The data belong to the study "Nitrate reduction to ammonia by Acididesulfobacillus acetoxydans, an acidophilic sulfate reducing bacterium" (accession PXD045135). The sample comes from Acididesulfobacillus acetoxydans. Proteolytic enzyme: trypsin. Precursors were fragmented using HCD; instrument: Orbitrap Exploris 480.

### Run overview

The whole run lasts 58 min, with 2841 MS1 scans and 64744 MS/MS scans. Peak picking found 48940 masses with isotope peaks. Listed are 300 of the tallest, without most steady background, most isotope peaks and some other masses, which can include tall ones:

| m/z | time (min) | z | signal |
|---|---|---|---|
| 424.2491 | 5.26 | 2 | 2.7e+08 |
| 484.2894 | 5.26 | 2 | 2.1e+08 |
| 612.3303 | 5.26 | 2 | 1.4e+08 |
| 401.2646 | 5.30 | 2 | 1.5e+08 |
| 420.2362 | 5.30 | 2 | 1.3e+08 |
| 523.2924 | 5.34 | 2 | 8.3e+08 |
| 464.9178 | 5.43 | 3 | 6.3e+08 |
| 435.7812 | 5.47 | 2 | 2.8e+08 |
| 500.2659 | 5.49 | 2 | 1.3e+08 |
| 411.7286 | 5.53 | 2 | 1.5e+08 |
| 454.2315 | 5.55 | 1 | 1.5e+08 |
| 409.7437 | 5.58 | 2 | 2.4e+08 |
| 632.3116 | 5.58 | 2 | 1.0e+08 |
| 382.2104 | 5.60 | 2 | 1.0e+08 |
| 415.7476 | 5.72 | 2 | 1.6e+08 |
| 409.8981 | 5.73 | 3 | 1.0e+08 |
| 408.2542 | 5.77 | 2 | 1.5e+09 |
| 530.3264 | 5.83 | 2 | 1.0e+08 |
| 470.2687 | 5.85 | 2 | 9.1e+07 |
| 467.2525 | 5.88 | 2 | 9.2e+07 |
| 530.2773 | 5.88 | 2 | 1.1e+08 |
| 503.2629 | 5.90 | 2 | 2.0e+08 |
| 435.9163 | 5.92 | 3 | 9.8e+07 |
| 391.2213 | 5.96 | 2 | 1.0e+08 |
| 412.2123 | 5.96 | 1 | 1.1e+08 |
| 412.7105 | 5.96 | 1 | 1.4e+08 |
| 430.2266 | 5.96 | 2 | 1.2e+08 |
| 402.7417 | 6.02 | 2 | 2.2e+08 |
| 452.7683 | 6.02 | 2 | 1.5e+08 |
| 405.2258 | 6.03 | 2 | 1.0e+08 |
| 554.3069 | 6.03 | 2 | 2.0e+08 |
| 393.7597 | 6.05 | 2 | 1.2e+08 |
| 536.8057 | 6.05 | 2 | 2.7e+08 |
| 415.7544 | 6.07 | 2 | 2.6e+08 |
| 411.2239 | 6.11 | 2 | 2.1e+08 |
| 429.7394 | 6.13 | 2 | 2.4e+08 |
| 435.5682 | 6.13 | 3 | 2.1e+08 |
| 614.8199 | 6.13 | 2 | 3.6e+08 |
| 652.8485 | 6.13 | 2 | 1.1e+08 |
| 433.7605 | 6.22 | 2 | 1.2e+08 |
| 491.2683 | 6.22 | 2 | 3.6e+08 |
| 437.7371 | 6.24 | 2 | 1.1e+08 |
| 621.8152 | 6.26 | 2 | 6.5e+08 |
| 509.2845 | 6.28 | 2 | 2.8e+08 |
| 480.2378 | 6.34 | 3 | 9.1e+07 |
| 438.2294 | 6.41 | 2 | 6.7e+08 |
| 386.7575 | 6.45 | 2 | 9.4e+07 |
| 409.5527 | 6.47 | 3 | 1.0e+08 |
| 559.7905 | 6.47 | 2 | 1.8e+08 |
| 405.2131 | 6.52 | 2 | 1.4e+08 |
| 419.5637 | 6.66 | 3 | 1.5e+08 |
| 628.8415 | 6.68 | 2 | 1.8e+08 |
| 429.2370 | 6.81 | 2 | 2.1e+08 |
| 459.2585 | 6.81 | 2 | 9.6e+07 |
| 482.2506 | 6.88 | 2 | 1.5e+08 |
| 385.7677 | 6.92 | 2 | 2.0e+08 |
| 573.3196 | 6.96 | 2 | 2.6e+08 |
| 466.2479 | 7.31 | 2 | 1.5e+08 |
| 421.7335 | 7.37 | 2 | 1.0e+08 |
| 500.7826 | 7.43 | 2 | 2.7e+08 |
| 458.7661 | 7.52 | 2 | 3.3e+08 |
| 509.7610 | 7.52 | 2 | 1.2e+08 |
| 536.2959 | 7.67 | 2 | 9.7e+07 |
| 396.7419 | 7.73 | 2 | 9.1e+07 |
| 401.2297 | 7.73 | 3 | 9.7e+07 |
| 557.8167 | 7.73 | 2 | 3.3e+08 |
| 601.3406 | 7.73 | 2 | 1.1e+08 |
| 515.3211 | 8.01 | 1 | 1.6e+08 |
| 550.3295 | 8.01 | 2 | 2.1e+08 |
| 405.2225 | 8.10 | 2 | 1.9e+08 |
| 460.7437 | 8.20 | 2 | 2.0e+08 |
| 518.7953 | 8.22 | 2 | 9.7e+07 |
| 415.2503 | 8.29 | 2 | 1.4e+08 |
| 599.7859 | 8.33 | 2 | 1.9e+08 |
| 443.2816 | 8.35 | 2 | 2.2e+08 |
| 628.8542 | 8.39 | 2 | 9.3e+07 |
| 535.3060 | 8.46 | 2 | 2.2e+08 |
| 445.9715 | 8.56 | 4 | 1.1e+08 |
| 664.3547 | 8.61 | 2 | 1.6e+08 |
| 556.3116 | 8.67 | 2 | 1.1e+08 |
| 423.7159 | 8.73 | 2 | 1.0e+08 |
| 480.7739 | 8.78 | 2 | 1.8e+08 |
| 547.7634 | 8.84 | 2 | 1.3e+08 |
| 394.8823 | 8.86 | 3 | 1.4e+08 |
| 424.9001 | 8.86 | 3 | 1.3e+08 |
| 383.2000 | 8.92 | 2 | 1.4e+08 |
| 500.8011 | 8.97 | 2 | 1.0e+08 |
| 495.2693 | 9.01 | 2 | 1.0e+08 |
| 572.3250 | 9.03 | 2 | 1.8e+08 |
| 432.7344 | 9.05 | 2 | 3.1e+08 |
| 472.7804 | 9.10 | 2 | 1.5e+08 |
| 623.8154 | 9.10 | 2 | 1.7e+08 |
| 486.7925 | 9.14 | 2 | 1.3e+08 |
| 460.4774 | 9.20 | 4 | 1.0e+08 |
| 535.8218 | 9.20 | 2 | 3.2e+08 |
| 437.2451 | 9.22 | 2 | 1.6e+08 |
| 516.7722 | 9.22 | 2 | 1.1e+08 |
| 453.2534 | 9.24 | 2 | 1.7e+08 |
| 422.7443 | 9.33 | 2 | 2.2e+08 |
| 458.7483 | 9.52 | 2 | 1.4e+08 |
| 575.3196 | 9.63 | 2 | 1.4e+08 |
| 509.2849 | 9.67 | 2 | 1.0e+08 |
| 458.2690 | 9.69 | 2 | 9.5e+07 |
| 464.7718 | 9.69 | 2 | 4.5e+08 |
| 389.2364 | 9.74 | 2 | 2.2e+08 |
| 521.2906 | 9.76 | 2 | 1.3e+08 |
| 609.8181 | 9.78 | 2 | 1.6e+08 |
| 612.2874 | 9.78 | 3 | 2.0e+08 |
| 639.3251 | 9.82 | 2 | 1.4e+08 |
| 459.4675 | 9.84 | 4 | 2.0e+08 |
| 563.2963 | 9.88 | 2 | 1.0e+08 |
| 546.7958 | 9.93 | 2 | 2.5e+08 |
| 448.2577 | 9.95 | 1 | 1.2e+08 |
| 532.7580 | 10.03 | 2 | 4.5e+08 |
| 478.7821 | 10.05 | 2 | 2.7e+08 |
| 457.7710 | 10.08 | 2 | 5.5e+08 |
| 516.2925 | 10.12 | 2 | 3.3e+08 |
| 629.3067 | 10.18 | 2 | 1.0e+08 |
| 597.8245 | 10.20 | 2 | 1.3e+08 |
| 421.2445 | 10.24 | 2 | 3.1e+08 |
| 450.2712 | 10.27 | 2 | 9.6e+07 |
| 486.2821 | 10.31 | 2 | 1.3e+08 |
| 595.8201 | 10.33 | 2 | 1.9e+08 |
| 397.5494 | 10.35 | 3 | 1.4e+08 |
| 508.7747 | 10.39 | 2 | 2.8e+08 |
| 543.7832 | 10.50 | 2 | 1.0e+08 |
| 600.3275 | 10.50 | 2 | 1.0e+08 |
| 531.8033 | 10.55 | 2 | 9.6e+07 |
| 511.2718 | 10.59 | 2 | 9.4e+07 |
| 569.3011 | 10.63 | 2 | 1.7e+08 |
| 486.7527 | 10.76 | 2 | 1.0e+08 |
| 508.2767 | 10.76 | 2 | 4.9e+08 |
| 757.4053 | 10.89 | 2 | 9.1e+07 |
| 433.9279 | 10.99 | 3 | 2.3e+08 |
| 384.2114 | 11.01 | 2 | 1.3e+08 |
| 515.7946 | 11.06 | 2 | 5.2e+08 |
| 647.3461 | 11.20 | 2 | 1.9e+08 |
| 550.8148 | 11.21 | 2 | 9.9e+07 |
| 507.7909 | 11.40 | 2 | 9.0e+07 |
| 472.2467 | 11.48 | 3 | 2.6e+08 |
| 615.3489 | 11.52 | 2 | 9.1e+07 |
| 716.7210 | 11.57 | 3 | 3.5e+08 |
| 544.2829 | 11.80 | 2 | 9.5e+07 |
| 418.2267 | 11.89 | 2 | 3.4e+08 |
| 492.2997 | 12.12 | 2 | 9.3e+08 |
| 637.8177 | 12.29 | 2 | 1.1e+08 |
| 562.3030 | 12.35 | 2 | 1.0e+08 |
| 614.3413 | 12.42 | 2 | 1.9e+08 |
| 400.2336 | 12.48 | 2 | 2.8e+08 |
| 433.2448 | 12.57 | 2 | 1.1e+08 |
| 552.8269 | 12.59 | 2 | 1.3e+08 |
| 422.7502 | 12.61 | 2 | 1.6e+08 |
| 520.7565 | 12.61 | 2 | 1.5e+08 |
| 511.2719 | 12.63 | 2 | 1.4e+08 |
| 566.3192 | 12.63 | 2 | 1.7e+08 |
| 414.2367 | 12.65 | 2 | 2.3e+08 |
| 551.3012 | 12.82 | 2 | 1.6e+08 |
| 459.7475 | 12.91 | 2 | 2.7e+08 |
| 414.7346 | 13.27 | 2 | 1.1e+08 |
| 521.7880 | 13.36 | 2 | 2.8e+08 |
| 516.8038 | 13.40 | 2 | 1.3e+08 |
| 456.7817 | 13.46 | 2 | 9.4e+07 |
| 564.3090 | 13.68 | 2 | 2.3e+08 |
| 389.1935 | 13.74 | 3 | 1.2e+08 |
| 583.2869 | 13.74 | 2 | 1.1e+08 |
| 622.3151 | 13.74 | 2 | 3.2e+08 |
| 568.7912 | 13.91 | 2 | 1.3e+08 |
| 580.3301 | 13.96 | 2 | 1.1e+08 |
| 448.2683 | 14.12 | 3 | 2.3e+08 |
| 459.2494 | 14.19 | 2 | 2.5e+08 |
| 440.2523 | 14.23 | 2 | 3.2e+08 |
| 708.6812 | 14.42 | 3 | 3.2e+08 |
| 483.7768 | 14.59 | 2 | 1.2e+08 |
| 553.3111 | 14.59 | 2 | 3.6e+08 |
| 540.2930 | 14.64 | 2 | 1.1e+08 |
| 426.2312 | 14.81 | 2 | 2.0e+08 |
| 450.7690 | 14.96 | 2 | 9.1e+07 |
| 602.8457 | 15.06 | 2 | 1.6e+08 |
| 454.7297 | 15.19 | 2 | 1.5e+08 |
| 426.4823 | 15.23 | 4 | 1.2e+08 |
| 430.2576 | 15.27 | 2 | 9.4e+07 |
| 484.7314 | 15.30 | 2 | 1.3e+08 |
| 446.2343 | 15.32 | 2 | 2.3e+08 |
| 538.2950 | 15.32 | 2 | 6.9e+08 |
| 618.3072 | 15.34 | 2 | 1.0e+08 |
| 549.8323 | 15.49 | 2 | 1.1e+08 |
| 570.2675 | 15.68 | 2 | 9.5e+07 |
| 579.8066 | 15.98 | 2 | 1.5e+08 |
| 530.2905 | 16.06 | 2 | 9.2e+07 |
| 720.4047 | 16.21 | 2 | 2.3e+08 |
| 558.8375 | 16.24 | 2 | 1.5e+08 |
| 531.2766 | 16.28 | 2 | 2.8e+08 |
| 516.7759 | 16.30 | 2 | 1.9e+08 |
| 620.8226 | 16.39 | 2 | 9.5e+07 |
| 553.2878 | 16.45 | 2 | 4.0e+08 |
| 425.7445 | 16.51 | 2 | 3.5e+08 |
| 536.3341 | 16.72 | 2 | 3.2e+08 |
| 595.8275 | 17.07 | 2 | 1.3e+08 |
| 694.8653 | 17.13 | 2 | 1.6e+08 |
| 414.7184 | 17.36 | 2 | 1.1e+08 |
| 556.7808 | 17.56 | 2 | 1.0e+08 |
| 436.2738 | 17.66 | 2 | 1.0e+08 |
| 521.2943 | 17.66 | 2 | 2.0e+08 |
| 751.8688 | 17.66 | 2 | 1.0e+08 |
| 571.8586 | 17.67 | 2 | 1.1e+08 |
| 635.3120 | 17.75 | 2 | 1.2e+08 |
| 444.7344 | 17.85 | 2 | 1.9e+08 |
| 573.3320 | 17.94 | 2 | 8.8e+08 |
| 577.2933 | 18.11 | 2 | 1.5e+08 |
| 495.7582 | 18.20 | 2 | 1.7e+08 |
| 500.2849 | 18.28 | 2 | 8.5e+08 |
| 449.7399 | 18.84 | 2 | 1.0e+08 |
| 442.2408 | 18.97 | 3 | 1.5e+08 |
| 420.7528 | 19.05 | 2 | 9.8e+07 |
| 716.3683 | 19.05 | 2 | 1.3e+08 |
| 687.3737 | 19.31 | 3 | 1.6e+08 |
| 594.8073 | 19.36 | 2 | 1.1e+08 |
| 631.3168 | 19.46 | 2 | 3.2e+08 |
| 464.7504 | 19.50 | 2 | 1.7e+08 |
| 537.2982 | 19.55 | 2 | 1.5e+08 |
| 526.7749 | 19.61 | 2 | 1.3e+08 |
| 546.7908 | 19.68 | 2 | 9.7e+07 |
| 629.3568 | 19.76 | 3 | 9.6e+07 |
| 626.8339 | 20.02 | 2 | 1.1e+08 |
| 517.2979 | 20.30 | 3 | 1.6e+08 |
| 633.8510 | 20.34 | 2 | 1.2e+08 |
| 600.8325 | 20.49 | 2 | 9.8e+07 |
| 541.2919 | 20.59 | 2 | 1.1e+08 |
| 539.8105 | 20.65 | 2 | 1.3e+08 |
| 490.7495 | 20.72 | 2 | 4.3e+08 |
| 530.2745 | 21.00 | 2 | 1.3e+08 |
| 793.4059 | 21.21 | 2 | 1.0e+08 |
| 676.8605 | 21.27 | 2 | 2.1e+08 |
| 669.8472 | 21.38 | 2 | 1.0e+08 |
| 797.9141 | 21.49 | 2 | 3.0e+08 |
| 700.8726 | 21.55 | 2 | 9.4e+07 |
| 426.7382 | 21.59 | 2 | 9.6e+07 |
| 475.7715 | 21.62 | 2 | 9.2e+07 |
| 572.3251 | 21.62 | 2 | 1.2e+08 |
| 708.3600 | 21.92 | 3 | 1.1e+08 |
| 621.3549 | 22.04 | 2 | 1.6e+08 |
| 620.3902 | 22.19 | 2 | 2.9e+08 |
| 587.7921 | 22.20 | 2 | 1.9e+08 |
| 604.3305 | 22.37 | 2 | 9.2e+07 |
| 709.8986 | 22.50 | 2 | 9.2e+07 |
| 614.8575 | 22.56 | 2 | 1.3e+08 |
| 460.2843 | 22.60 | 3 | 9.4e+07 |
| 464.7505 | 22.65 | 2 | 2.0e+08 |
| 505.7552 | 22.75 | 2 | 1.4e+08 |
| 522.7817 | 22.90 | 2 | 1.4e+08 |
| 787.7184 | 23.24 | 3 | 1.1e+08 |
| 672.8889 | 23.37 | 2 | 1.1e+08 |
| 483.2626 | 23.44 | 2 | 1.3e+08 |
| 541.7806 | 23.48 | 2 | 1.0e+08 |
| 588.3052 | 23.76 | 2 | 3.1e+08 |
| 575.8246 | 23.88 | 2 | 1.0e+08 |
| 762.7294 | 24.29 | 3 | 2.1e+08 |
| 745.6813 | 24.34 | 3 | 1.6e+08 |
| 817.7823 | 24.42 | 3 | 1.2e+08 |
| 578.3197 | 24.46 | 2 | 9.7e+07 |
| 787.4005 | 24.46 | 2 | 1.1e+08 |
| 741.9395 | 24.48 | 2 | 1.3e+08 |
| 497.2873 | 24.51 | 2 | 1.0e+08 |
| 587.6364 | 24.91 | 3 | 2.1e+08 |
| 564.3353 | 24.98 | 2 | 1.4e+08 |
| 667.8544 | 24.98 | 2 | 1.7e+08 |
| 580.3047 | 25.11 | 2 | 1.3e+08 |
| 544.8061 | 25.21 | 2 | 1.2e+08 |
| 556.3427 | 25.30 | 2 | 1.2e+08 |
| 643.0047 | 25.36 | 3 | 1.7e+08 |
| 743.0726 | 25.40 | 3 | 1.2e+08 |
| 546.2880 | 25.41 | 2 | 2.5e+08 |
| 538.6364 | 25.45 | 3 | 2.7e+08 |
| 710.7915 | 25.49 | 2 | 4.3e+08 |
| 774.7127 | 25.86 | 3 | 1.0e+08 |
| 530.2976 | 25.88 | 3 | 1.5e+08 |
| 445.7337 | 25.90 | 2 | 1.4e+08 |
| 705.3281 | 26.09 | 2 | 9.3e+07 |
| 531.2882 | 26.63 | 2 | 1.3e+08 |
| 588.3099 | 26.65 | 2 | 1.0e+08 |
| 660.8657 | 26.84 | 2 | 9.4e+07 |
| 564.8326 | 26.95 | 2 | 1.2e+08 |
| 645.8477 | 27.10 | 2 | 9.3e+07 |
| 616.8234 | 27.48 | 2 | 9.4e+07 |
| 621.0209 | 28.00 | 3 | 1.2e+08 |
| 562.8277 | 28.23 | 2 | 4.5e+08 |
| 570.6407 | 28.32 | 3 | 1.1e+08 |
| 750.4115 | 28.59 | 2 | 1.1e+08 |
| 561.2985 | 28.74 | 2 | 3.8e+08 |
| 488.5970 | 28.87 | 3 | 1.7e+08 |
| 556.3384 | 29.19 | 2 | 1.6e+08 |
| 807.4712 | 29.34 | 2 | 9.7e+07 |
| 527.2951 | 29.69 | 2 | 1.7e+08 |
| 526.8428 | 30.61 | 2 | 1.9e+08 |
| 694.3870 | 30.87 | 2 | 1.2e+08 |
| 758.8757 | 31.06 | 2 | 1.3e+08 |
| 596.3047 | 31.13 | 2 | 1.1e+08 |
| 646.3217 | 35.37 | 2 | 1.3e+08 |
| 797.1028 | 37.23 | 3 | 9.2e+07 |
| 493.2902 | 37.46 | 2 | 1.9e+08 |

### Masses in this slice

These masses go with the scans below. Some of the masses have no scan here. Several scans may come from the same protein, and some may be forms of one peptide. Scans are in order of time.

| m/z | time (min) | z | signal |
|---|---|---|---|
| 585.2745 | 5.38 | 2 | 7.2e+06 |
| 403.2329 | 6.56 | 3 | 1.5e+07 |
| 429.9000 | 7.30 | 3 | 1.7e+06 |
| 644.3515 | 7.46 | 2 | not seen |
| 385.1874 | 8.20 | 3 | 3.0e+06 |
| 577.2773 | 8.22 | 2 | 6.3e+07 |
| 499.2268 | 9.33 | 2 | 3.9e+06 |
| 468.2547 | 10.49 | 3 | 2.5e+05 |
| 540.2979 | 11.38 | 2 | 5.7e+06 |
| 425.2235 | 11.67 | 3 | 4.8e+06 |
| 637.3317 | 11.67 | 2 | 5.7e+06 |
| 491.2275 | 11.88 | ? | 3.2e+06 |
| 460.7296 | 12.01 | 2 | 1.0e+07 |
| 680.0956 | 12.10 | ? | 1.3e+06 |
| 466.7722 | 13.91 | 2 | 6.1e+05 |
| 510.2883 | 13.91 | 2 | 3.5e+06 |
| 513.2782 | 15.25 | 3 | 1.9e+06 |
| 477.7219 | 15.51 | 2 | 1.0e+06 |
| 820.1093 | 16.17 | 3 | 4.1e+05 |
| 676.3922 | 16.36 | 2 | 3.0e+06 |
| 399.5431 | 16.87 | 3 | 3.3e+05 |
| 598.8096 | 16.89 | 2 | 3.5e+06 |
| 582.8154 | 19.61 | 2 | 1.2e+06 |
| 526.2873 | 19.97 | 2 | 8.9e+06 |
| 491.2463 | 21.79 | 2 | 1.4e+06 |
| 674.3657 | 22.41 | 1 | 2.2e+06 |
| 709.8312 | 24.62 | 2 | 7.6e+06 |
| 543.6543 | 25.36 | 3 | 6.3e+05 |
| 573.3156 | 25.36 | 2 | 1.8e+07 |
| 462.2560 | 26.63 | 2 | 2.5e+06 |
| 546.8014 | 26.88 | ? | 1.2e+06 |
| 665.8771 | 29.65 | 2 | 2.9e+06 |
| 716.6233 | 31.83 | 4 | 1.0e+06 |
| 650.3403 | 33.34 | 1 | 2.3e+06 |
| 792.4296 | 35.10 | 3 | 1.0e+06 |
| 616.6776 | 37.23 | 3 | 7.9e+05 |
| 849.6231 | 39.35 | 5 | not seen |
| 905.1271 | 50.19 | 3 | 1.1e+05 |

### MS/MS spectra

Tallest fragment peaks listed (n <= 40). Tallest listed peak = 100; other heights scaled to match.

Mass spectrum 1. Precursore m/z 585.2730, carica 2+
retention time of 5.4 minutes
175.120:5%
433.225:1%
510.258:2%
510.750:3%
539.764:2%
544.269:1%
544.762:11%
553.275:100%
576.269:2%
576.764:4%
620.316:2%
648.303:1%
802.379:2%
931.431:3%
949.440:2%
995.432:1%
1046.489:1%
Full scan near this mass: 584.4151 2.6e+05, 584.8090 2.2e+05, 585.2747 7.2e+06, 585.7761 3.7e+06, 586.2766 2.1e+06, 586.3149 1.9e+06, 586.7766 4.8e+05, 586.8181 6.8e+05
Matched peaks: 175.120 [y1] | 433.225 [b3] | 648.303 [b5] | 995.432 [b8] | 949.440 [y8-CH4SO] | 802.379 [b7-CH4SO] | 931.431 [b8-CH4SO] | 620.316 [a5] | 553.275 [precursor-CH4SO 2+] | 576.269 [precursor-H2O 2+] | 576.764 [precursor-NH3 2+]
First choice: RFESQM(+15.99)AER - 0.90

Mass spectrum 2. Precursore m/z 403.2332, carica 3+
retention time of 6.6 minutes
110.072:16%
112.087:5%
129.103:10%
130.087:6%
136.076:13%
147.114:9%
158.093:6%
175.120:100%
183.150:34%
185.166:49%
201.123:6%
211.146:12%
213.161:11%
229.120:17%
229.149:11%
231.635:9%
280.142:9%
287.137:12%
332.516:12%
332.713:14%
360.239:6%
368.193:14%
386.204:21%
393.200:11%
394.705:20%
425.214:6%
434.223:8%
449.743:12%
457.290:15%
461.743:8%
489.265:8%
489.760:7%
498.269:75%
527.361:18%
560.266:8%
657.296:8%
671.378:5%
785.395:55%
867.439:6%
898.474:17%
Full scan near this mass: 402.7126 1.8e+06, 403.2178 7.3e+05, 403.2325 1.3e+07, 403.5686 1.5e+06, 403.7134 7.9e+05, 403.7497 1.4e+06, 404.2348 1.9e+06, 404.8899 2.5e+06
Matched peaks: 147.114 [y1] | 785.395 [y6] | 393.200 [y6 2+] | 898.474 [y7] | 449.743 [y7 2+] | 498.269 [y8 2+] | 332.516 [y8 3+] | 213.161 [b2] | 129.103 [y1-H2O] | 130.087 [y1-NH3] | 489.265 [y8-H2O 2+] | 489.760 [y8-NH3 2+] | 185.166 [a2] | 183.150 [int LP-CO] | 201.123 [int IS] | 211.146 [int LP] | 110.072 [H immonium] | 112.087 [R-NH3 immonium]
First choice: VLPISERHEK - 0.90

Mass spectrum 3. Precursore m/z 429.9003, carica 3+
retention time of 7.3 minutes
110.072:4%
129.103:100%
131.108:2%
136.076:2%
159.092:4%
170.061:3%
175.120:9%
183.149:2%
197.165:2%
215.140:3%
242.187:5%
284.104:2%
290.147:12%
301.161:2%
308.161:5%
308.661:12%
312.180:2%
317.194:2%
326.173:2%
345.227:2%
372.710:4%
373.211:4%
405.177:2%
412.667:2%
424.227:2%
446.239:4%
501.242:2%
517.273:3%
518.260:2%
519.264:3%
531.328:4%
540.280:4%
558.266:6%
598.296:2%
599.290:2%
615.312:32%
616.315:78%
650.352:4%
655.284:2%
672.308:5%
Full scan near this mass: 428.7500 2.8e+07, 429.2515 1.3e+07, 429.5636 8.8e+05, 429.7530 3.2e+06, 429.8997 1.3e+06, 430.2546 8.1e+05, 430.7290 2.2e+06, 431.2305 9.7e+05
Matched peaks: 175.120 [y1] | 345.227 [y3] | 531.328 [y5] | 558.266 [b4] | 424.227 [precursor-NH3 3+] | 110.072 [H immonium] | 136.076 [Y immonium]
First choice: HEKYAQSVVAR - 0.90

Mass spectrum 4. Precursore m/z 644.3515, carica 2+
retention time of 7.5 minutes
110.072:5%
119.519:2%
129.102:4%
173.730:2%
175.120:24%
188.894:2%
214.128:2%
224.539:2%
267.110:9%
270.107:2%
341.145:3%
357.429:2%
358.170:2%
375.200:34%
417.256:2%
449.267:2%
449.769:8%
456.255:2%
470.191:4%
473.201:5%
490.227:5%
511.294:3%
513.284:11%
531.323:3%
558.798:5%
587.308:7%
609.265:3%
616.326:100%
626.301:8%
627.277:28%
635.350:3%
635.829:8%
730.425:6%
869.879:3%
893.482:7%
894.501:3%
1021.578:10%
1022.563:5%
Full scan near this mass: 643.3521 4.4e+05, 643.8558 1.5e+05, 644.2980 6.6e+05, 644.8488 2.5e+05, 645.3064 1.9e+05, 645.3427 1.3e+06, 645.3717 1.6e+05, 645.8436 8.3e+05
Matched peaks: 175.120 [y1] | 531.323 [y5] | 730.425 [y7] | 893.482 [y8] | 1021.578 [y9] | 511.294 [y9 2+] | 267.110 [b2] | 635.350 [precursor-H2O 2+] | 635.829 [precursor-NH3 2+] | 110.072 [H immonium]
First choice: HEKYAQSVVAR - 0.99

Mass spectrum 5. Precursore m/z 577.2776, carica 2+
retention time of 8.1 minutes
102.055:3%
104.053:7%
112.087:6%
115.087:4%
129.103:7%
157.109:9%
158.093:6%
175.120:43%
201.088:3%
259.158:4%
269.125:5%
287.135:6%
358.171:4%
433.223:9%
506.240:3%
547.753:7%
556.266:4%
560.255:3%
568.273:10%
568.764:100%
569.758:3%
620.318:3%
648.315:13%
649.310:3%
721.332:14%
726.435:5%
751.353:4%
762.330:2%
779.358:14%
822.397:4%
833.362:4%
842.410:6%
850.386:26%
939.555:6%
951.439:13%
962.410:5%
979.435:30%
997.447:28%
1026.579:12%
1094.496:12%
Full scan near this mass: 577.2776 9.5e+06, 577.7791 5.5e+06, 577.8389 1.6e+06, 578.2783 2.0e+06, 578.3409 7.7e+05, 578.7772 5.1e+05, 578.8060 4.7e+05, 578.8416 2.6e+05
Compared with scan 1, the neutral mass is about 15.99 Da lighter. Shared peaks include scan 1's b3, b5 and y1. Shifted by that mass: that scan's b8 to 979.435.
Matched peaks: 175.120 [y1] | 506.240 [y4] | 721.332 [y6] | 997.447 [y8] | 433.223 [b3] | 648.315 [b5] | 779.358 [b6] | 850.386 [b7] | 979.435 [b8] | 157.109 [y1-H2O] | 158.093 [y1-NH3] | 287.135 [y2-NH3] | 358.171 [y3-NH3] | 762.330 [b6-NH3] | 833.362 [b7-NH3] | 962.410 [b8-NH3] | 620.318 [a5] | 822.397 [a7] | 951.439 [a8] | 568.273 [precursor-H2O 2+] | 568.764 [precursor-NH3 2+] | 201.088 [int AE] | 102.055 [E immonium] | 104.053 [M immonium] | 112.087 [R-NH3 immonium]
First choice: RFESQMAER - 0.99

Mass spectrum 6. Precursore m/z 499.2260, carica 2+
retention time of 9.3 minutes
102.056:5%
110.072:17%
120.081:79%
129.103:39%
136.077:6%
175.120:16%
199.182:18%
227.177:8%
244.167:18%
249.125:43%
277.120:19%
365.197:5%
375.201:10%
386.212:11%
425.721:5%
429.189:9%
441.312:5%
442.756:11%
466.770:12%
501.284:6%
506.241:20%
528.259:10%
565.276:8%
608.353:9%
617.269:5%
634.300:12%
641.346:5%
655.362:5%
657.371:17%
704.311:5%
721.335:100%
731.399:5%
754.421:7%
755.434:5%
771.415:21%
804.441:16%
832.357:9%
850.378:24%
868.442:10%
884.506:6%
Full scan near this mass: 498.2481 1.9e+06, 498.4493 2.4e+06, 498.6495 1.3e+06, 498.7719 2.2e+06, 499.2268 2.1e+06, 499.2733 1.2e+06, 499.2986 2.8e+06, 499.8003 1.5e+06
Against scan 5, this peptide measures about 156.10 Da lighter. Shared peaks include that scan's y1, y4 and y6. Moved by the same mass: that scan's b3 to 277.120 (b2 here).
Matched peaks: 175.120 [y1] | 375.201 [y3] | 506.241 [y4] | 634.300 [y5] | 721.335 [y6] | 850.378 [y7] | 277.120 [b2] | 617.269 [y5-NH3] | 704.311 [y6-NH3] | 249.125 [a2] | 102.056 [E immonium] | 120.081 [F immonium]
First choice: FESQMAER - 0.99
Likely also present: ILYHQVPK, 2+, precursor 499.30. Ions: 227.177 [b2] | 244.167 [y2] | 608.353 [y5] | 655.362 [b5] | 771.415 [y6] | 884.506 [y7]

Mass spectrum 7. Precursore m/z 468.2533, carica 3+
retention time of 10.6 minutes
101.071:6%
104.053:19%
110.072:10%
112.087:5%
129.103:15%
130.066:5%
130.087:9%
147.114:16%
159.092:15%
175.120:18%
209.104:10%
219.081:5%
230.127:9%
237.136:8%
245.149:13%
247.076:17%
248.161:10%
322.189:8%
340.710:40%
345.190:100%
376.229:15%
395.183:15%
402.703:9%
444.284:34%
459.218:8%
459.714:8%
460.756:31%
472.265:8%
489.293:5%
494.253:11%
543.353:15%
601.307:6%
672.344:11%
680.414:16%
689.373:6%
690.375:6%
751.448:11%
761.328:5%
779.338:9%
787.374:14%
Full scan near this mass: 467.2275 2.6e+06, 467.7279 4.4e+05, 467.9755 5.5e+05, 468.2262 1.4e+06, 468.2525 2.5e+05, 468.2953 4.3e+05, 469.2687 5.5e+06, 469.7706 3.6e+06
Matched peaks: 147.114 [y1] | 129.103 [y1-H2O] | 130.087 [y1-NH3] | 101.071 [a2] | 112.087 [R-NH3 immonium]
First choice: GAQGGYVLGREPAK - 0.60; else RNKEVSSAQIDR - 0.10; else another sequence or form - 0.30

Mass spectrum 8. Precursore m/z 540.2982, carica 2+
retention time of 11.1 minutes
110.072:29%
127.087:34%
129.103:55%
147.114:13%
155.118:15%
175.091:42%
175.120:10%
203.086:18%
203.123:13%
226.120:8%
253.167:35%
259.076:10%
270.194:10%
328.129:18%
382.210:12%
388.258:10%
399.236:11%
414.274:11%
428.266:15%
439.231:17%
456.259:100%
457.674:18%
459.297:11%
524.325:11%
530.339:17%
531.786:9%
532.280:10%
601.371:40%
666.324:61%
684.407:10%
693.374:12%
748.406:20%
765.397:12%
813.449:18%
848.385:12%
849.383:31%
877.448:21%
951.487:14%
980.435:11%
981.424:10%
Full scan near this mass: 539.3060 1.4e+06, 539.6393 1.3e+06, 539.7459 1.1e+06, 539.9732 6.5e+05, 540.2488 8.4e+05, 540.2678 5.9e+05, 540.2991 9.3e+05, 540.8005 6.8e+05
Matched peaks: 328.129 [y3] | 666.324 [y6] | 765.397 [y7] | 951.487 [y9] | 414.274 [b4] | 531.786 [precursor-NH3 2+] | 110.072 [H immonium]
First choice: KSVVPQLHGD - 0.90
Likely also present: AMEM(+15.99)AAAAGLK, 2+, precursor 540.27. Ions: 147.114 [y1] | 203.086 [b2] | 388.258 [y4] | 459.297 [y5] | 601.371 [y7] | 748.406 [y8] | 877.448 [y9]

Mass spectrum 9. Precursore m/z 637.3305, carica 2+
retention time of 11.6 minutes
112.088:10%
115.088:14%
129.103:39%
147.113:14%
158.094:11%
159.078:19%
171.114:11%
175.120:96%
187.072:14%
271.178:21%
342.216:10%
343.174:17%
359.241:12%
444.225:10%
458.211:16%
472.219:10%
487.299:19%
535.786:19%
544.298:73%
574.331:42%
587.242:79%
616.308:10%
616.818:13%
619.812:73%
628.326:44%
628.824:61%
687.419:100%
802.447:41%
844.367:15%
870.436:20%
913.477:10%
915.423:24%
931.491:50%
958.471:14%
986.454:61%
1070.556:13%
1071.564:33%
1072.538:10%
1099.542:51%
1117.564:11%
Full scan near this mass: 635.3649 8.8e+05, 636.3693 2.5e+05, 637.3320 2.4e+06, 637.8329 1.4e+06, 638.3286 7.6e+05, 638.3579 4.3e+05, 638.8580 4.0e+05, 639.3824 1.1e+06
Matched peaks: 175.120 [y1] | 359.241 [y3] | 487.299 [y5] | 574.331 [y6] | 687.419 [y7] | 802.447 [y8] | 931.491 [y9] | 544.298 [y10 2+] | 187.072 [b2] | 343.174 [b3] | 472.219 [b4] | 587.242 [b5] | 915.423 [b9] | 458.211 [b9 2+] | 986.454 [b10] | 1099.542 [b11] | 158.094 [y1-NH3] | 271.178 [y2-NH3] | 342.216 [y3-NH3] | 913.477 [y9-H2O] | 1070.556 [y10-NH3] | 535.786 [y10-NH3 2+] | 159.078 [a2] | 444.225 [a4] | 628.326 [precursor-H2O 2+] | 628.824 [precursor-NH3 2+] | 112.088 [R-NH3 immonium]
First choice: GEREDLSGAALR - 0.99

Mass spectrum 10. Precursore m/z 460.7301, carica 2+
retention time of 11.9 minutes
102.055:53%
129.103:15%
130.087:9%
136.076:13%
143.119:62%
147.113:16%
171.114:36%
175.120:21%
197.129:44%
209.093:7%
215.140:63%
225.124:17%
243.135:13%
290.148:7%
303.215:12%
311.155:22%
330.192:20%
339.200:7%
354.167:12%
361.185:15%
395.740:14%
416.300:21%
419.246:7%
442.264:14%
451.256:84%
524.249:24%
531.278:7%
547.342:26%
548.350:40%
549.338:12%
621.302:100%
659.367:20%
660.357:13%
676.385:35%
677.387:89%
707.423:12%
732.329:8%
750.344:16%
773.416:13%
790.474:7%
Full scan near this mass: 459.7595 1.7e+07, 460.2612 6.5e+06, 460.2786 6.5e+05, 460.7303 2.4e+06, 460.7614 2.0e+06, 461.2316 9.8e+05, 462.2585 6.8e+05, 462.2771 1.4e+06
Matched peaks: 175.120 [y1] | 290.148 [y2] | 361.185 [y3] | 524.249 [y4] | 621.302 [y5] | 311.155 [y5 2+] | 750.344 [y6] | 171.114 [b2] | 732.329 [y6-H2O] | 143.119 [a2] | 102.055 [E immonium] | 136.076 [Y immonium]
First choice: GLEPYADR - 0.99

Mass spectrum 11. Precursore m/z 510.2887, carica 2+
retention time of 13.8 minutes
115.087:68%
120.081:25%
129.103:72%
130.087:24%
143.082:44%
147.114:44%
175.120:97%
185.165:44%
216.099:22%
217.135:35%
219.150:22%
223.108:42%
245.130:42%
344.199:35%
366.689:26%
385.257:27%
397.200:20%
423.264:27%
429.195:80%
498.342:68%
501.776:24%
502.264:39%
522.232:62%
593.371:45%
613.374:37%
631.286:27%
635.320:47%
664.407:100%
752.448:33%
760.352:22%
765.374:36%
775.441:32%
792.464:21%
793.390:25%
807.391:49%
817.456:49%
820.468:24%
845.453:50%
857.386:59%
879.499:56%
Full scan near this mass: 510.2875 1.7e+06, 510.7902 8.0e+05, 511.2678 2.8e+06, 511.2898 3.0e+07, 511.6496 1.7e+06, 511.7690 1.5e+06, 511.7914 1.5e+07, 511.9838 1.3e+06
Matched peaks: 175.120 [y1] | 385.257 [y3] | 498.342 [y4] | 613.374 [y5] | 522.232 [b4] | 635.320 [b5] | 366.689 [b6 2+] | 845.453 [b7] | 752.448 [y6-NH3] | 223.108 [a2] | 817.456 [a7] | 501.776 [precursor-NH3 2+]
First choice: SYRDLPLR - 0.99

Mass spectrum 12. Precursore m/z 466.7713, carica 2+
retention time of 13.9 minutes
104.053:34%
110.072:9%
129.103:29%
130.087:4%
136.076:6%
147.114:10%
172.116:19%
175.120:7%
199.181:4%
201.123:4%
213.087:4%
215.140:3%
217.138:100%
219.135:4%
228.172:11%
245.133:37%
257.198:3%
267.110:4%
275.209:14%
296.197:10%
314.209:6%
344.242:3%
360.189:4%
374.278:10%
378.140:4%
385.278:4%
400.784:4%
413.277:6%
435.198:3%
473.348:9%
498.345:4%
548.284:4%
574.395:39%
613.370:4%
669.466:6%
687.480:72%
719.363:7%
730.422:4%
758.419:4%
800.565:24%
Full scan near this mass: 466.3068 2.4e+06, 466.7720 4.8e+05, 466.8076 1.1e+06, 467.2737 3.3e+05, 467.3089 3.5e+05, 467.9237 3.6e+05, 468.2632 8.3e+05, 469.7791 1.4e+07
Against scan 11, this peptide measures about 87.03 Da lighter. The two peak together, so the shorter may have broken off the longer in the ion source. Shared peaks include scan 11's y1, y4 and y5. Moved by the same mass: scan 11's b4 to 435.198 (b3 here), b5 to 548.284 (b4 here), b7 to 758.419 (b6 here).
Matched peaks: 175.120 [y1] | 498.345 [y4] | 613.370 [y5] | 435.198 [b3] | 548.284 [b4] | 758.419 [b6] | 136.076 [Y immonium]
First choice: YRDLPLR - 0.55; else another sequence or form - 0.45

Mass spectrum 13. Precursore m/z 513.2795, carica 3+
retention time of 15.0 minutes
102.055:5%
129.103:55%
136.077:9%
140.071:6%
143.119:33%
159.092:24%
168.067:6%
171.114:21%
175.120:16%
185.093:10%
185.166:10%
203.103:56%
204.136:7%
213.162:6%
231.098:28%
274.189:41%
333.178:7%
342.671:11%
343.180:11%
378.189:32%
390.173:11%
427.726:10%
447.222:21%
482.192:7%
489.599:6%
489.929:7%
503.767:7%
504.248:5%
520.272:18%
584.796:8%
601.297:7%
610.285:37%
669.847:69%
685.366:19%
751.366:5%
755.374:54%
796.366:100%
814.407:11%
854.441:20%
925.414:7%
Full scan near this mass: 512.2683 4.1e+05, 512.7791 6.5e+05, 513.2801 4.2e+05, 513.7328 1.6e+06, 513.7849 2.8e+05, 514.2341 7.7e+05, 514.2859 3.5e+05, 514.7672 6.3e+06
Matched peaks: 175.120 [y1] | 274.189 [y2] | 520.272 [y8 2+] | 584.796 [y9 2+] | 669.847 [y11 2+] | 489.599 [y12 3+] | 102.055 [E immonium] | 136.077 [Y immonium] | 489.929 [y12 3+ M+1]
First choice: AKGLEPYADRYVR - 0.90
Likely also present: TEWYNEGK, 2+, precursor 513.73. Ions: 204.136 [y2] | 231.098 [b2] | 333.178 [y3] | 447.222 [y4] | 610.285 [y5] | 796.366 [y6] | 925.414 [y7]

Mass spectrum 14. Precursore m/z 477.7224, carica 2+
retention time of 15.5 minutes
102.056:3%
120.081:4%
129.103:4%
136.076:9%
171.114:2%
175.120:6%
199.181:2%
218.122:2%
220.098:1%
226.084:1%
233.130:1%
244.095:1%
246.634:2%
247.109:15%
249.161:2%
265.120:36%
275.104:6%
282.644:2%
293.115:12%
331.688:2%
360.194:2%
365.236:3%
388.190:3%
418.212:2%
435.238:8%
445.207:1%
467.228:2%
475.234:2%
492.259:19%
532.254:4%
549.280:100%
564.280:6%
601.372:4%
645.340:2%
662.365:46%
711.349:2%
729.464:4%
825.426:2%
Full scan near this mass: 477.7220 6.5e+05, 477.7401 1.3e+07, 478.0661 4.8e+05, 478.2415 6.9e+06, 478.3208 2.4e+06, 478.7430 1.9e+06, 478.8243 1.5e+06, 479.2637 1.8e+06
Matched peaks: 175.120 [y1] | 467.228 [y3] | 564.280 [y4] | 282.644 [y4 2+] | 711.349 [y5] | 244.095 [b2] | 226.084 [b2-H2O] | 102.056 [a1] | 120.081 [F immonium] | 136.076 [Y immonium]
First choice: ENFPYER - 0.90
Likely also present: EYLGGPYR, 2+, precursor 477.74. Ions: 293.115 [b2] | 435.238 [y3] | 492.259 [y4] | 549.280 [y5] | 662.365 [y6] | 825.426 [y7]

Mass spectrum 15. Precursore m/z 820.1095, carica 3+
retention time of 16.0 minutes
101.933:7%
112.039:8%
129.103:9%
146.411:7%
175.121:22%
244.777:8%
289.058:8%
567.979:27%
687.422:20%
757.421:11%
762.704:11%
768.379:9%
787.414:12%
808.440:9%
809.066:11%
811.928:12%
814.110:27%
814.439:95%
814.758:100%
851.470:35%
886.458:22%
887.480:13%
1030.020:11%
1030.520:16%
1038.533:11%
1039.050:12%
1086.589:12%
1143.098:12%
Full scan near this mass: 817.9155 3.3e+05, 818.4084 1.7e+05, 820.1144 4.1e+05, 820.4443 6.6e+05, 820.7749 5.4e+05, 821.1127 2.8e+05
Matched peaks: 175.121 [y1] | 687.422 [y7] | 787.414 [y15 2+] | 851.470 [y16 2+] | 1038.533 [y20 2+] | 757.421 [b8] | 886.458 [b17 2+] | 1030.020 [y20-NH3 2+] | 1143.098 [y22-NH3 2+] | 129.103 [a2] | 814.110 [precursor-H2O 3+] | 814.439 [precursor-NH3 3+] | 1030.520 [y20-NH3 2+ M+1]
First choice: VGIITASDKGSRGEREDLSGAALR - 0.60; else another sequence or form - 0.40

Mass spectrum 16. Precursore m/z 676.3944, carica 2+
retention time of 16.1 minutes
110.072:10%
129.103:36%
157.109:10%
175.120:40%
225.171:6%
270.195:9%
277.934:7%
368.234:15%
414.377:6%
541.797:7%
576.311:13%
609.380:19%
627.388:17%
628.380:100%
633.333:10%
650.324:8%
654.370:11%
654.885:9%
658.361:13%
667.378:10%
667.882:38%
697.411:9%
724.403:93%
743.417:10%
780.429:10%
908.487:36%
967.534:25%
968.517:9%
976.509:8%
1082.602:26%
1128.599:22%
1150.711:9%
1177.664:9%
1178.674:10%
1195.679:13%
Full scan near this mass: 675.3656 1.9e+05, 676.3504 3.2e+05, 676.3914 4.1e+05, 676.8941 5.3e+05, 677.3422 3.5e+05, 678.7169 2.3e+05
Matched peaks: 175.120 [y1] | 628.380 [y6] | 743.417 [y7] | 1082.602 [y10] | 541.797 [y10 2+] | 1195.679 [y11] | 270.195 [b2] | 609.380 [b5] | 724.403 [b6] | 967.534 [b9] | 1177.664 [b11] | 157.109 [y1-H2O] | 368.234 [y3-NH3] | 968.517 [y9-NH3] | 1178.674 [y11-NH3] | 667.378 [precursor-H2O 2+] | 667.882 [precursor-NH3 2+]
First choice: RIPIEDTAAPIR - 0.99

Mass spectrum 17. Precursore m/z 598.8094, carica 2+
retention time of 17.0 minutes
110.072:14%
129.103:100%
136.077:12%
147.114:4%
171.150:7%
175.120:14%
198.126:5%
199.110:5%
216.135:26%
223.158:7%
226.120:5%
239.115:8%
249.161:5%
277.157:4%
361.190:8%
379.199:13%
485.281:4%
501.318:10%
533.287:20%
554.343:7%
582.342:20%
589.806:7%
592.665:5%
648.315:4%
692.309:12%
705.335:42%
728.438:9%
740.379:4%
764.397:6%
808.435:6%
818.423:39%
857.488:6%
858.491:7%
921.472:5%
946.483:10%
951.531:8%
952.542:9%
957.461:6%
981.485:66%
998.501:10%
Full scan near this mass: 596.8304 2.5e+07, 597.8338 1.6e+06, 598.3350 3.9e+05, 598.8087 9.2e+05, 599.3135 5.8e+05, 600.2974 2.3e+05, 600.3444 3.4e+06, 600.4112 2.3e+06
Matched peaks: 175.120 [y1] | 533.287 [y4] | 648.315 [y5] | 705.335 [y6] | 818.423 [y7] | 981.485 [y8] | 216.135 [b2] | 379.199 [b3] | 198.126 [b2-H2O] | 199.110 [b2-NH3] | 361.190 [b3-H2O] | 589.806 [precursor-H2O 2+] | 249.161 [int YL-CO] | 277.157 [int YL] | 136.077 [Y immonium]
First choice: SKYLGDAWTR - 0.99

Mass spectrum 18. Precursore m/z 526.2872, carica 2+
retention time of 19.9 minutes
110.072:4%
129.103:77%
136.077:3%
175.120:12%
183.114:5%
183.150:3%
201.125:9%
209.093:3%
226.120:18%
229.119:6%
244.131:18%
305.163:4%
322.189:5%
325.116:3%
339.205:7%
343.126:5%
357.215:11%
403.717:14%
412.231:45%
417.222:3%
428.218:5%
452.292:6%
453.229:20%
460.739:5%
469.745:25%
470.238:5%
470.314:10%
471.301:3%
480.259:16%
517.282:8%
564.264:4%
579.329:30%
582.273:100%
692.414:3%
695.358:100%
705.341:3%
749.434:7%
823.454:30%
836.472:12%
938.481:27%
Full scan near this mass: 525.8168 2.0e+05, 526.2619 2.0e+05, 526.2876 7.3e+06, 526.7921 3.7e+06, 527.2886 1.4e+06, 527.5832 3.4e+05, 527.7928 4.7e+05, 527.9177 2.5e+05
Matched peaks: 175.120 [y1] | 322.189 [y2] | 453.229 [y3] | 582.273 [y4] | 695.358 [y5] | 823.454 [y6] | 412.231 [y6 2+] | 938.481 [y7] | 469.745 [y7 2+] | 229.119 [b2] | 357.215 [b3] | 305.163 [y2-NH3] | 564.264 [y4-H2O] | 403.717 [y6-NH3 2+] | 460.739 [y7-H2O 2+] | 339.205 [b3-H2O] | 452.292 [b4-H2O] | 201.125 [a2] | 517.282 [precursor-H2O 2+] | 244.131 [int DK]
First choice: LDKIEMFR - 0.99
Likely also present: ESSGIVSFAR, 2+, precursor 526.77. Ions: 480.259 [y4] | 579.329 [y5] | 692.414 [y6] | 749.434 [y7] | 836.472 [y8]

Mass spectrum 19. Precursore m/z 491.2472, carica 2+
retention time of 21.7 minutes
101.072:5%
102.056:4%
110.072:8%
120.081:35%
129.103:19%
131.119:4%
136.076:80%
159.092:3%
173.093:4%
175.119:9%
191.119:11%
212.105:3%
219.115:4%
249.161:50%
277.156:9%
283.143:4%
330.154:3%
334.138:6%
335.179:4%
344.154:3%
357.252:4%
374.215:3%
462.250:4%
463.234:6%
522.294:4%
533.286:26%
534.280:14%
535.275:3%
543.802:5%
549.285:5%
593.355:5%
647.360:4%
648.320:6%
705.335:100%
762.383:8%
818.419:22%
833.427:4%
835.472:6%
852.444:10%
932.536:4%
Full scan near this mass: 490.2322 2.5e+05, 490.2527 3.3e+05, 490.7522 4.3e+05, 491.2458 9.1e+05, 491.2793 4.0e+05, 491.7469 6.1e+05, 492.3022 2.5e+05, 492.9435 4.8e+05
Against scan 17, this peptide measures about 215.12 Da lighter. The peaks in common include that scan's y1, y4, y6 and y7.
Matched peaks: 175.119 [y1] | 462.250 [y3] | 533.286 [y4] | 705.335 [y6] | 818.419 [y7] | 277.156 [b2] | 249.161 [a2] | 136.076 [Y immonium] | 159.092 [W immonium]
First choice: YLGDAWTR - 0.99
Likely also present: FADIAGAMGK, 2+, precursor 490.75. Ions: 219.115 [b2] | 335.179 [y3] | 463.234 [y5] | 647.360 [y7] | 762.383 [y8] | 833.427 [y9]

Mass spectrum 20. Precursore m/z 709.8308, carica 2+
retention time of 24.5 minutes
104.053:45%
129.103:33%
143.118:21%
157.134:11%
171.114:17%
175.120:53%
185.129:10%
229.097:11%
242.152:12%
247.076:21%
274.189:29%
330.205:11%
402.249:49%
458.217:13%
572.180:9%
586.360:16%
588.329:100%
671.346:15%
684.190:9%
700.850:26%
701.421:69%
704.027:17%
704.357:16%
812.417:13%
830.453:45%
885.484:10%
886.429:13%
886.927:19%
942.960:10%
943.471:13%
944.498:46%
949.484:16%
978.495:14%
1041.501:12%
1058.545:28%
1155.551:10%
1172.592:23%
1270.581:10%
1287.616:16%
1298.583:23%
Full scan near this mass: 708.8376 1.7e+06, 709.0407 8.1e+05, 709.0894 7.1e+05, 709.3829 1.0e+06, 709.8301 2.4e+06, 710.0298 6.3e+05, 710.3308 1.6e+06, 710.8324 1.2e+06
Matched peaks: 175.120 [y1] | 274.189 [y2] | 402.249 [y3] | 588.329 [y4] | 701.421 [y5] | 830.453 [y6] | 944.498 [y7] | 1058.545 [y8] | 1172.592 [y9] | 1287.616 [y10] | 247.076 [b2] | 1155.551 [y9-NH3] | 1270.581 [y10-NH3] | 572.180 [b5-NH3] | 229.097 [int NN] | 104.053 [M immonium]
First choice: MDNNNELWQVR - 0.99

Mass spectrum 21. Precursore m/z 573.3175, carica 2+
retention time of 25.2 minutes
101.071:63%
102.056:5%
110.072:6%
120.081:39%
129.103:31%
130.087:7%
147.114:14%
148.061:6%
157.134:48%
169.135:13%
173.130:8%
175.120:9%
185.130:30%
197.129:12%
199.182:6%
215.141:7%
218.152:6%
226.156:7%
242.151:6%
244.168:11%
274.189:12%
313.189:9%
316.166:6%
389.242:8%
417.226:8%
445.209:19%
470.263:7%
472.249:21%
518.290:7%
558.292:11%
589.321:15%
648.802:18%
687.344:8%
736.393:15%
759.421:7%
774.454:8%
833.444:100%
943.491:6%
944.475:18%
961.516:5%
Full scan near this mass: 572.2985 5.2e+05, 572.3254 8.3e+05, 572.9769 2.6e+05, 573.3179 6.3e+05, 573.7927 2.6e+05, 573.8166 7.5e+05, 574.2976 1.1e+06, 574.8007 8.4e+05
Matched peaks: 147.114 [y1] | 389.242 [y3] | 518.290 [y4] | 589.321 [y5] | 736.393 [y6] | 833.444 [y7] | 417.226 [y7 2+] | 961.516 [y8] | 185.130 [b2] | 313.189 [b3] | 129.103 [y1-H2O] | 130.087 [y1-NH3] | 943.491 [y8-H2O] | 944.475 [y8-NH3] | 472.249 [y8-H2O 2+] | 157.134 [a2] | 242.151 [int LQ] | 316.166 [int PFA] | 445.209 [int PFAE] | 558.292 [int PFAEI] | 687.344 [int PFAEIE] | 101.071 [Q immonium] | 102.056 [E immonium] | 120.081 [F immonium]
First choice: ALQPFAEIEK - 0.99

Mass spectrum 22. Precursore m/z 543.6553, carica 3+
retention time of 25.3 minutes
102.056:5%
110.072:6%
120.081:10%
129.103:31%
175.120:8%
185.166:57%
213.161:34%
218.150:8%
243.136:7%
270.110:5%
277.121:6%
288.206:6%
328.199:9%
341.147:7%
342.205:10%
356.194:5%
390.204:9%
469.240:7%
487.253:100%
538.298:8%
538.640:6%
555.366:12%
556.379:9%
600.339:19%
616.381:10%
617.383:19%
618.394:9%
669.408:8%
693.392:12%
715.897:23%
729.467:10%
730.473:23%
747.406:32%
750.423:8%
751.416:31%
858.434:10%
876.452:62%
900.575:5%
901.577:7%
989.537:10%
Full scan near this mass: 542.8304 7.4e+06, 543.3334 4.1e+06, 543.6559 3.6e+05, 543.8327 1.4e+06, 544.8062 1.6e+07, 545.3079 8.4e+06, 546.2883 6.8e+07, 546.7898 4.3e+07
Matched peaks: 175.120 [y1] | 288.206 [y2] | 555.366 [y5] | 669.408 [y6] | 750.423 [b7] | 102.056 [E immonium] | 110.072 [H immonium]
First choice: HILTVGEPLNPAVIR - 0.90

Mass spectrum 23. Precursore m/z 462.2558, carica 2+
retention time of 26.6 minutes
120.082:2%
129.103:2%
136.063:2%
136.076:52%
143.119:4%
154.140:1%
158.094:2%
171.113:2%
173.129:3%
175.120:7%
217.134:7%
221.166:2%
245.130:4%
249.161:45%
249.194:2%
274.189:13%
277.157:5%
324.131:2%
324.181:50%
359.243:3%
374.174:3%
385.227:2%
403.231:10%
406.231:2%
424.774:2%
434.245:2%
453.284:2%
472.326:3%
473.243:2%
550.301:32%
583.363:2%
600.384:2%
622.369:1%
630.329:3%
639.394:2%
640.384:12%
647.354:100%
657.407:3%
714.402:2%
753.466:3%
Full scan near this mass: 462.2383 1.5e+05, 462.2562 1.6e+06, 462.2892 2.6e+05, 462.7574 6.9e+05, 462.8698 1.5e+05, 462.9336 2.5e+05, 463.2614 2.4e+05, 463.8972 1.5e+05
Matched peaks: 175.120 [y1] | 274.189 [y2] | 403.231 [y3] | 550.301 [y4] | 647.354 [y5] | 324.181 [y5 2+] | 277.157 [b2] | 158.094 [y1-NH3] | 630.329 [y5-NH3] | 249.161 [a2] | 217.134 [int PF-CO] | 245.130 [int PF] | 374.174 [int PFE] | 473.243 [int PFEV] | 120.082 [F immonium] | 136.076 [Y immonium]
First choice: YLPFEVR - 0.99

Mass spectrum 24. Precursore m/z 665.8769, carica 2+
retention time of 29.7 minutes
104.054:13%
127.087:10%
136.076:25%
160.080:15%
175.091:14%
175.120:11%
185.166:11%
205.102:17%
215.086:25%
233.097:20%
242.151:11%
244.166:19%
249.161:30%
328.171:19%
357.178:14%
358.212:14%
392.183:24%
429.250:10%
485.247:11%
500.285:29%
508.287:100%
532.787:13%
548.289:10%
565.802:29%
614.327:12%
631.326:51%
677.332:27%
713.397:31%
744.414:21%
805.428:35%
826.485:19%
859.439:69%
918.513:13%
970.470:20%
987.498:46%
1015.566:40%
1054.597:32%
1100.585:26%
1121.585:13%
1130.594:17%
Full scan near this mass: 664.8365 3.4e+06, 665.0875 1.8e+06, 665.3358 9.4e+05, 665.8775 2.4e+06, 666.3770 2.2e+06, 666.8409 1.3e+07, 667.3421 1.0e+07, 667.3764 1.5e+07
Matched peaks: 175.120 [y1] | 500.285 [y4] | 614.327 [y5] | 713.397 [y6] | 826.485 [y7] | 1054.597 [y9] | 392.183 [b3] | 249.161 [a2] | 136.076 [Y immonium]
First choice: YIDLIVNPEVR - 0.99
Likely also present: AMDPLKELMER, 2+, precursor 666.84. Ions: 548.289 [y4] | 677.332 [y5] | 805.428 [y6] | 918.513 [y7] | 1015.566 [y8] | 1130.594 [y9]

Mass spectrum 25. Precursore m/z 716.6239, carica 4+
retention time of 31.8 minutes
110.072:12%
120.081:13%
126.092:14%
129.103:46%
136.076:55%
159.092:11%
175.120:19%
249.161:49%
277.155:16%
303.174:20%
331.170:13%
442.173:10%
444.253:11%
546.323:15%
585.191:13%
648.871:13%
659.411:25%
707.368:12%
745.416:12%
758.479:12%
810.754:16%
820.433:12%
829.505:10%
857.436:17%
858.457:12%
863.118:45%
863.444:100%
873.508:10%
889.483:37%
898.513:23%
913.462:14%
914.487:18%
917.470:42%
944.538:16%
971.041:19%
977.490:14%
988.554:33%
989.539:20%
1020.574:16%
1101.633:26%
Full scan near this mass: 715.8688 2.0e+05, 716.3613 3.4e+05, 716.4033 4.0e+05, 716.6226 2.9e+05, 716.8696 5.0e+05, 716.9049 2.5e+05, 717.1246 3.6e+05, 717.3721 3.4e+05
Matched peaks: 175.120 [y1] | 745.416 [y6] | 873.508 [y7] | 1020.574 [y8] | 648.871 [y10 2+] | 820.433 [y13 2+] | 913.462 [y15 2+] | 977.490 [y16 2+] | 863.118 [y22 3+] | 917.470 [y23 3+] | 277.155 [b2] | 249.161 [a2] | 120.081 [F immonium] | 136.076 [Y immonium]
First choice: IYGTAFEKQADLDDYLFKLEEAKR - 0.90

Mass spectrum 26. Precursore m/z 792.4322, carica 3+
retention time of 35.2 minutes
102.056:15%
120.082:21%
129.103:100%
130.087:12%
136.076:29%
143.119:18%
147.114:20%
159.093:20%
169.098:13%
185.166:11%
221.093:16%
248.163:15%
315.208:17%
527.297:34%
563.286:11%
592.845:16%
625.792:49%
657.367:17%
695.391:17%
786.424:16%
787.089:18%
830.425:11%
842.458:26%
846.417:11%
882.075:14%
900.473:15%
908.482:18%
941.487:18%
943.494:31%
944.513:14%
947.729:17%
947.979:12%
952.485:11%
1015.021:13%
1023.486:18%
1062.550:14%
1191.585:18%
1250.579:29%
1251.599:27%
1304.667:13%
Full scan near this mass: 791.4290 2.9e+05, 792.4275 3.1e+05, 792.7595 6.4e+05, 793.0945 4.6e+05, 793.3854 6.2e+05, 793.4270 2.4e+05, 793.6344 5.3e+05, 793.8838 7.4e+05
Matched peaks: 147.114 [y1] | 248.163 [y2] | 1062.550 [y9] | 1191.585 [y10] | 1304.667 [y11] | 527.297 [b5] | 695.391 [b7] | 842.458 [b8] | 943.494 [b9] | 592.845 [b11 2+] | 657.367 [b12 2+] | 1015.021 [b18 2+] | 129.103 [y1-H2O] | 130.087 [y1-NH3] | 941.487 [b17-H2O 2+] | 786.424 [precursor-H2O 3+] | 102.056 [E immonium] | 120.082 [F immonium]
First choice: SRPSVPAFTKIEQDIETEVTK - 0.90

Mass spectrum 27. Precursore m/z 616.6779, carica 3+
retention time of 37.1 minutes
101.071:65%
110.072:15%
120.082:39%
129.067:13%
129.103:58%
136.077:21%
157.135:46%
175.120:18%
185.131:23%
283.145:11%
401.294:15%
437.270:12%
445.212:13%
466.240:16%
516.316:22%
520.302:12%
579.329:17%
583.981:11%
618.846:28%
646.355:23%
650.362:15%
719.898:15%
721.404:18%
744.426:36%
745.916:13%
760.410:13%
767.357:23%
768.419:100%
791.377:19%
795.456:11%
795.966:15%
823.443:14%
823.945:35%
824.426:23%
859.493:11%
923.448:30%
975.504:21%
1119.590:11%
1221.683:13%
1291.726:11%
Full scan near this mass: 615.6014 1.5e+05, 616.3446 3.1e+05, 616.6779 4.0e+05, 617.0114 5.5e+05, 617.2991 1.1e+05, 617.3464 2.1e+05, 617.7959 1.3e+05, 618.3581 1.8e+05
Against scan 21, this peptide measures about 702.39 Da heavier. Shared peaks include that scan's b2. Shifted by that mass, divided by the ion's charge: scan 21's y5 to 1291.726 (y12 here), y7 2+ to 768.419 (y14 2+ here).
Matched peaks: 175.120 [y1] | 466.240 [y4] | 579.329 [y5] | 650.362 [y6] | 721.404 [y7] | 1291.726 [y12] | 646.355 [y12 2+] | 719.898 [y13 2+] | 768.419 [y14 2+] | 185.131 [b2] | 823.443 [y15-H2O 2+] | 823.945 [y15-NH3 2+] | 157.135 [a2] | 445.212 [int PFAE] | 101.071 [Q immonium] | 120.082 [F immonium]
First choice: ALQPFAEIEKAAIFGSR - 0.99

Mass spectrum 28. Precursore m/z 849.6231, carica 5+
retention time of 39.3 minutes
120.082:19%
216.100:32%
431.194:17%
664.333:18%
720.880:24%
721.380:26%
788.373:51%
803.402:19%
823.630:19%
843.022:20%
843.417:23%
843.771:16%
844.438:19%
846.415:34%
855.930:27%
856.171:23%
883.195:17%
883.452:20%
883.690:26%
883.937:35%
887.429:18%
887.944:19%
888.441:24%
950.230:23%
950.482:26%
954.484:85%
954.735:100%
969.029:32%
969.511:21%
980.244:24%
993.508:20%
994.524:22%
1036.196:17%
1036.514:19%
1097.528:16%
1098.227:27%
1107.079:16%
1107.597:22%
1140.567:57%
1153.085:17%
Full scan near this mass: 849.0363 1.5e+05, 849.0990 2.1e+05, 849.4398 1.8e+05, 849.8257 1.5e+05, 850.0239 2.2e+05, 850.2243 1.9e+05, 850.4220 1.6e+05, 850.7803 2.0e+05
Matched peaks: no ion series assigned
First choice: unassigned

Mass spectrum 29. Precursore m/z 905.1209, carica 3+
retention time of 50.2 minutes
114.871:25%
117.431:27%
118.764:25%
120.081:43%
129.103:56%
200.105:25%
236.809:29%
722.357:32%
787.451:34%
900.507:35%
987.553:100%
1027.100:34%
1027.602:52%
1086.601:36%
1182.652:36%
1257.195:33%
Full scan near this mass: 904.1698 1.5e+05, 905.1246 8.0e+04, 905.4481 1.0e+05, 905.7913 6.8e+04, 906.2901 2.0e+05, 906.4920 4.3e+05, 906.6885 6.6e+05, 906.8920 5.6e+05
Matched peaks: 900.507 [y7] | 987.553 [y8] | 1086.601 [y9] | 120.081 [F immonium]
First choice: YGQDNAGSKMGLEEFVSLIQEEIR - 0.60; else another sequence or form - 0.40

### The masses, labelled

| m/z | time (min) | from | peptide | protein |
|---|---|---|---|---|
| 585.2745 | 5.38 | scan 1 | RFESQM(+15.99)AER | lysS |
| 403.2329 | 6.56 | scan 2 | VLPISERHEK | thrS |
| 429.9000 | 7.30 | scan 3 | HEKYAQSVVAR | thrS |
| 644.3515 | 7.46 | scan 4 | HEKYAQSVVAR | thrS |
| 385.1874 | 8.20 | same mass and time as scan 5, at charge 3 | RFESQMAER | lysS |
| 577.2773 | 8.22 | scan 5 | RFESQMAER | lysS |
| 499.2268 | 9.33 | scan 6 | FESQMAER | lysS |
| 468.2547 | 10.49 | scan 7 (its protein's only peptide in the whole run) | GAQGGYVLGREPAK (uncertain) | HTH-type transcriptional regulator CymR (A0A8S0VX38), if the peptide is right (rests on one peptide) |
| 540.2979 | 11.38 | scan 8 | KSVVPQLHGD | thrS |
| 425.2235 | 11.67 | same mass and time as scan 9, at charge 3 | GEREDLSGAALR | Molybdenum cofactor synthesis protein (A0A8S0WMR7) |
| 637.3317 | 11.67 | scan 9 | GEREDLSGAALR | Molybdenum cofactor synthesis protein (A0A8S0WMR7) |
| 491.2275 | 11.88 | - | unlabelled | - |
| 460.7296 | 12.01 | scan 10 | GLEPYADR | lysS |
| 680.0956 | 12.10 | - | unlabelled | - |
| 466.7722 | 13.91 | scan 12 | YRDLPLR (uncertain) | thrS, if the peptide is right |
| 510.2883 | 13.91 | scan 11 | SYRDLPLR | thrS |
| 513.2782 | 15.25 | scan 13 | AKGLEPYADRYVR | lysS |
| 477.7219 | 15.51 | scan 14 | ENFPYER | thrS |
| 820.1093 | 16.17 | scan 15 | VGIITASDKGSRGEREDLSGAALR (uncertain) | Molybdenum cofactor synthesis protein (A0A8S0WMR7), if the peptide is right |
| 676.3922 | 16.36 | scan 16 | RIPIEDTAAPIR | Diguanylate cyclase (GGDEF) domain protein (A0A8S0XA81) |
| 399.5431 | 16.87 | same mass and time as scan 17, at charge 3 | SKYLGDAWTR | Biotinyl protein ligase (BPL) and lipoyl protein ligase (LPL), catalytic domain (A0A8S0W555) |
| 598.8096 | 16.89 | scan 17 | SKYLGDAWTR | Biotinyl protein ligase (BPL) and lipoyl protein ligase (LPL), catalytic domain (A0A8S0W555) |
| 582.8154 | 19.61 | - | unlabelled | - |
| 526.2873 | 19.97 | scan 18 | LDKIEMFR | lysS |
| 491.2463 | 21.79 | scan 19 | YLGDAWTR | Biotinyl protein ligase (BPL) and lipoyl protein ligase (LPL), catalytic domain (A0A8S0W555) |
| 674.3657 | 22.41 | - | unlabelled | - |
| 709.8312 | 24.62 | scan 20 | MDNNNELWQVR | lysS |
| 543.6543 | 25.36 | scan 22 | HILTVGEPLNPAVIR | acetate--CoA ligase (A0A8S0XWJ5) |
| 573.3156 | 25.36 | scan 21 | ALQPFAEIEK | DNA polymerase beta domain protein region (A0A8S0XAH2) |
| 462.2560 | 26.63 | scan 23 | YLPFEVR | Biotinyl protein ligase (BPL) and lipoyl protein ligase (LPL), catalytic domain (A0A8S0W555) |
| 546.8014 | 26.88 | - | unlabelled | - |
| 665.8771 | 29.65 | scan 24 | YIDLIVNPEVR | lysS |
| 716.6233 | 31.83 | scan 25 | IYGTAFEKQADLDDYLFKLEEAKR | thrS |
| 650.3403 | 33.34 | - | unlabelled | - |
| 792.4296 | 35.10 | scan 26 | SRPSVPAFTKIEQDIETEVTK | Bacterial extracellular solute-binding protein (A0A8S0WR61) |
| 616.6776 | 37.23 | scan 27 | ALQPFAEIEKAAIFGSR | DNA polymerase beta domain protein region (A0A8S0XAH2) |
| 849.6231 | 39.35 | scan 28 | unlabelled | - |
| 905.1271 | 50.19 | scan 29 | YGQDNAGSKMGLEEFVSLIQEEIR (uncertain) | thrS, if the peptide is right |

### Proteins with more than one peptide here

- Scans 1, 5, 6, 10, 13, 18, 20 and 24: 7 peptides of Lysine--tRNA ligase (lysS, A0A8S0W1U6). These scans cover residues 1-32, 153-163 and 420-428 of its 492 residues.
- Scans 2, 3, 4, 8, 11, 14 and 25: 6 peptides of Threonine--tRNA ligase (thrS, A0A8S0Y1T8). These scans cover residues 130-136, 217-240, 346-353, 542-559 and 635-644 of its 644 residues. Scans 12 and 29 may belong here too.
- Scans 17, 19 and 23: 3 peptides of Biotinyl protein ligase (BPL) and lipoyl protein ligase (LPL), catalytic domain (DEACI_0158, A0A8S0W555). These scans cover residues 5-11 and 257-266 of its 268 residues.
- Scans 21 and 27: 2 peptides of DNA polymerase beta domain protein region (DEACI_0425, A0A8S0XAH2). These scans cover residues 16-32 of its 108 residues.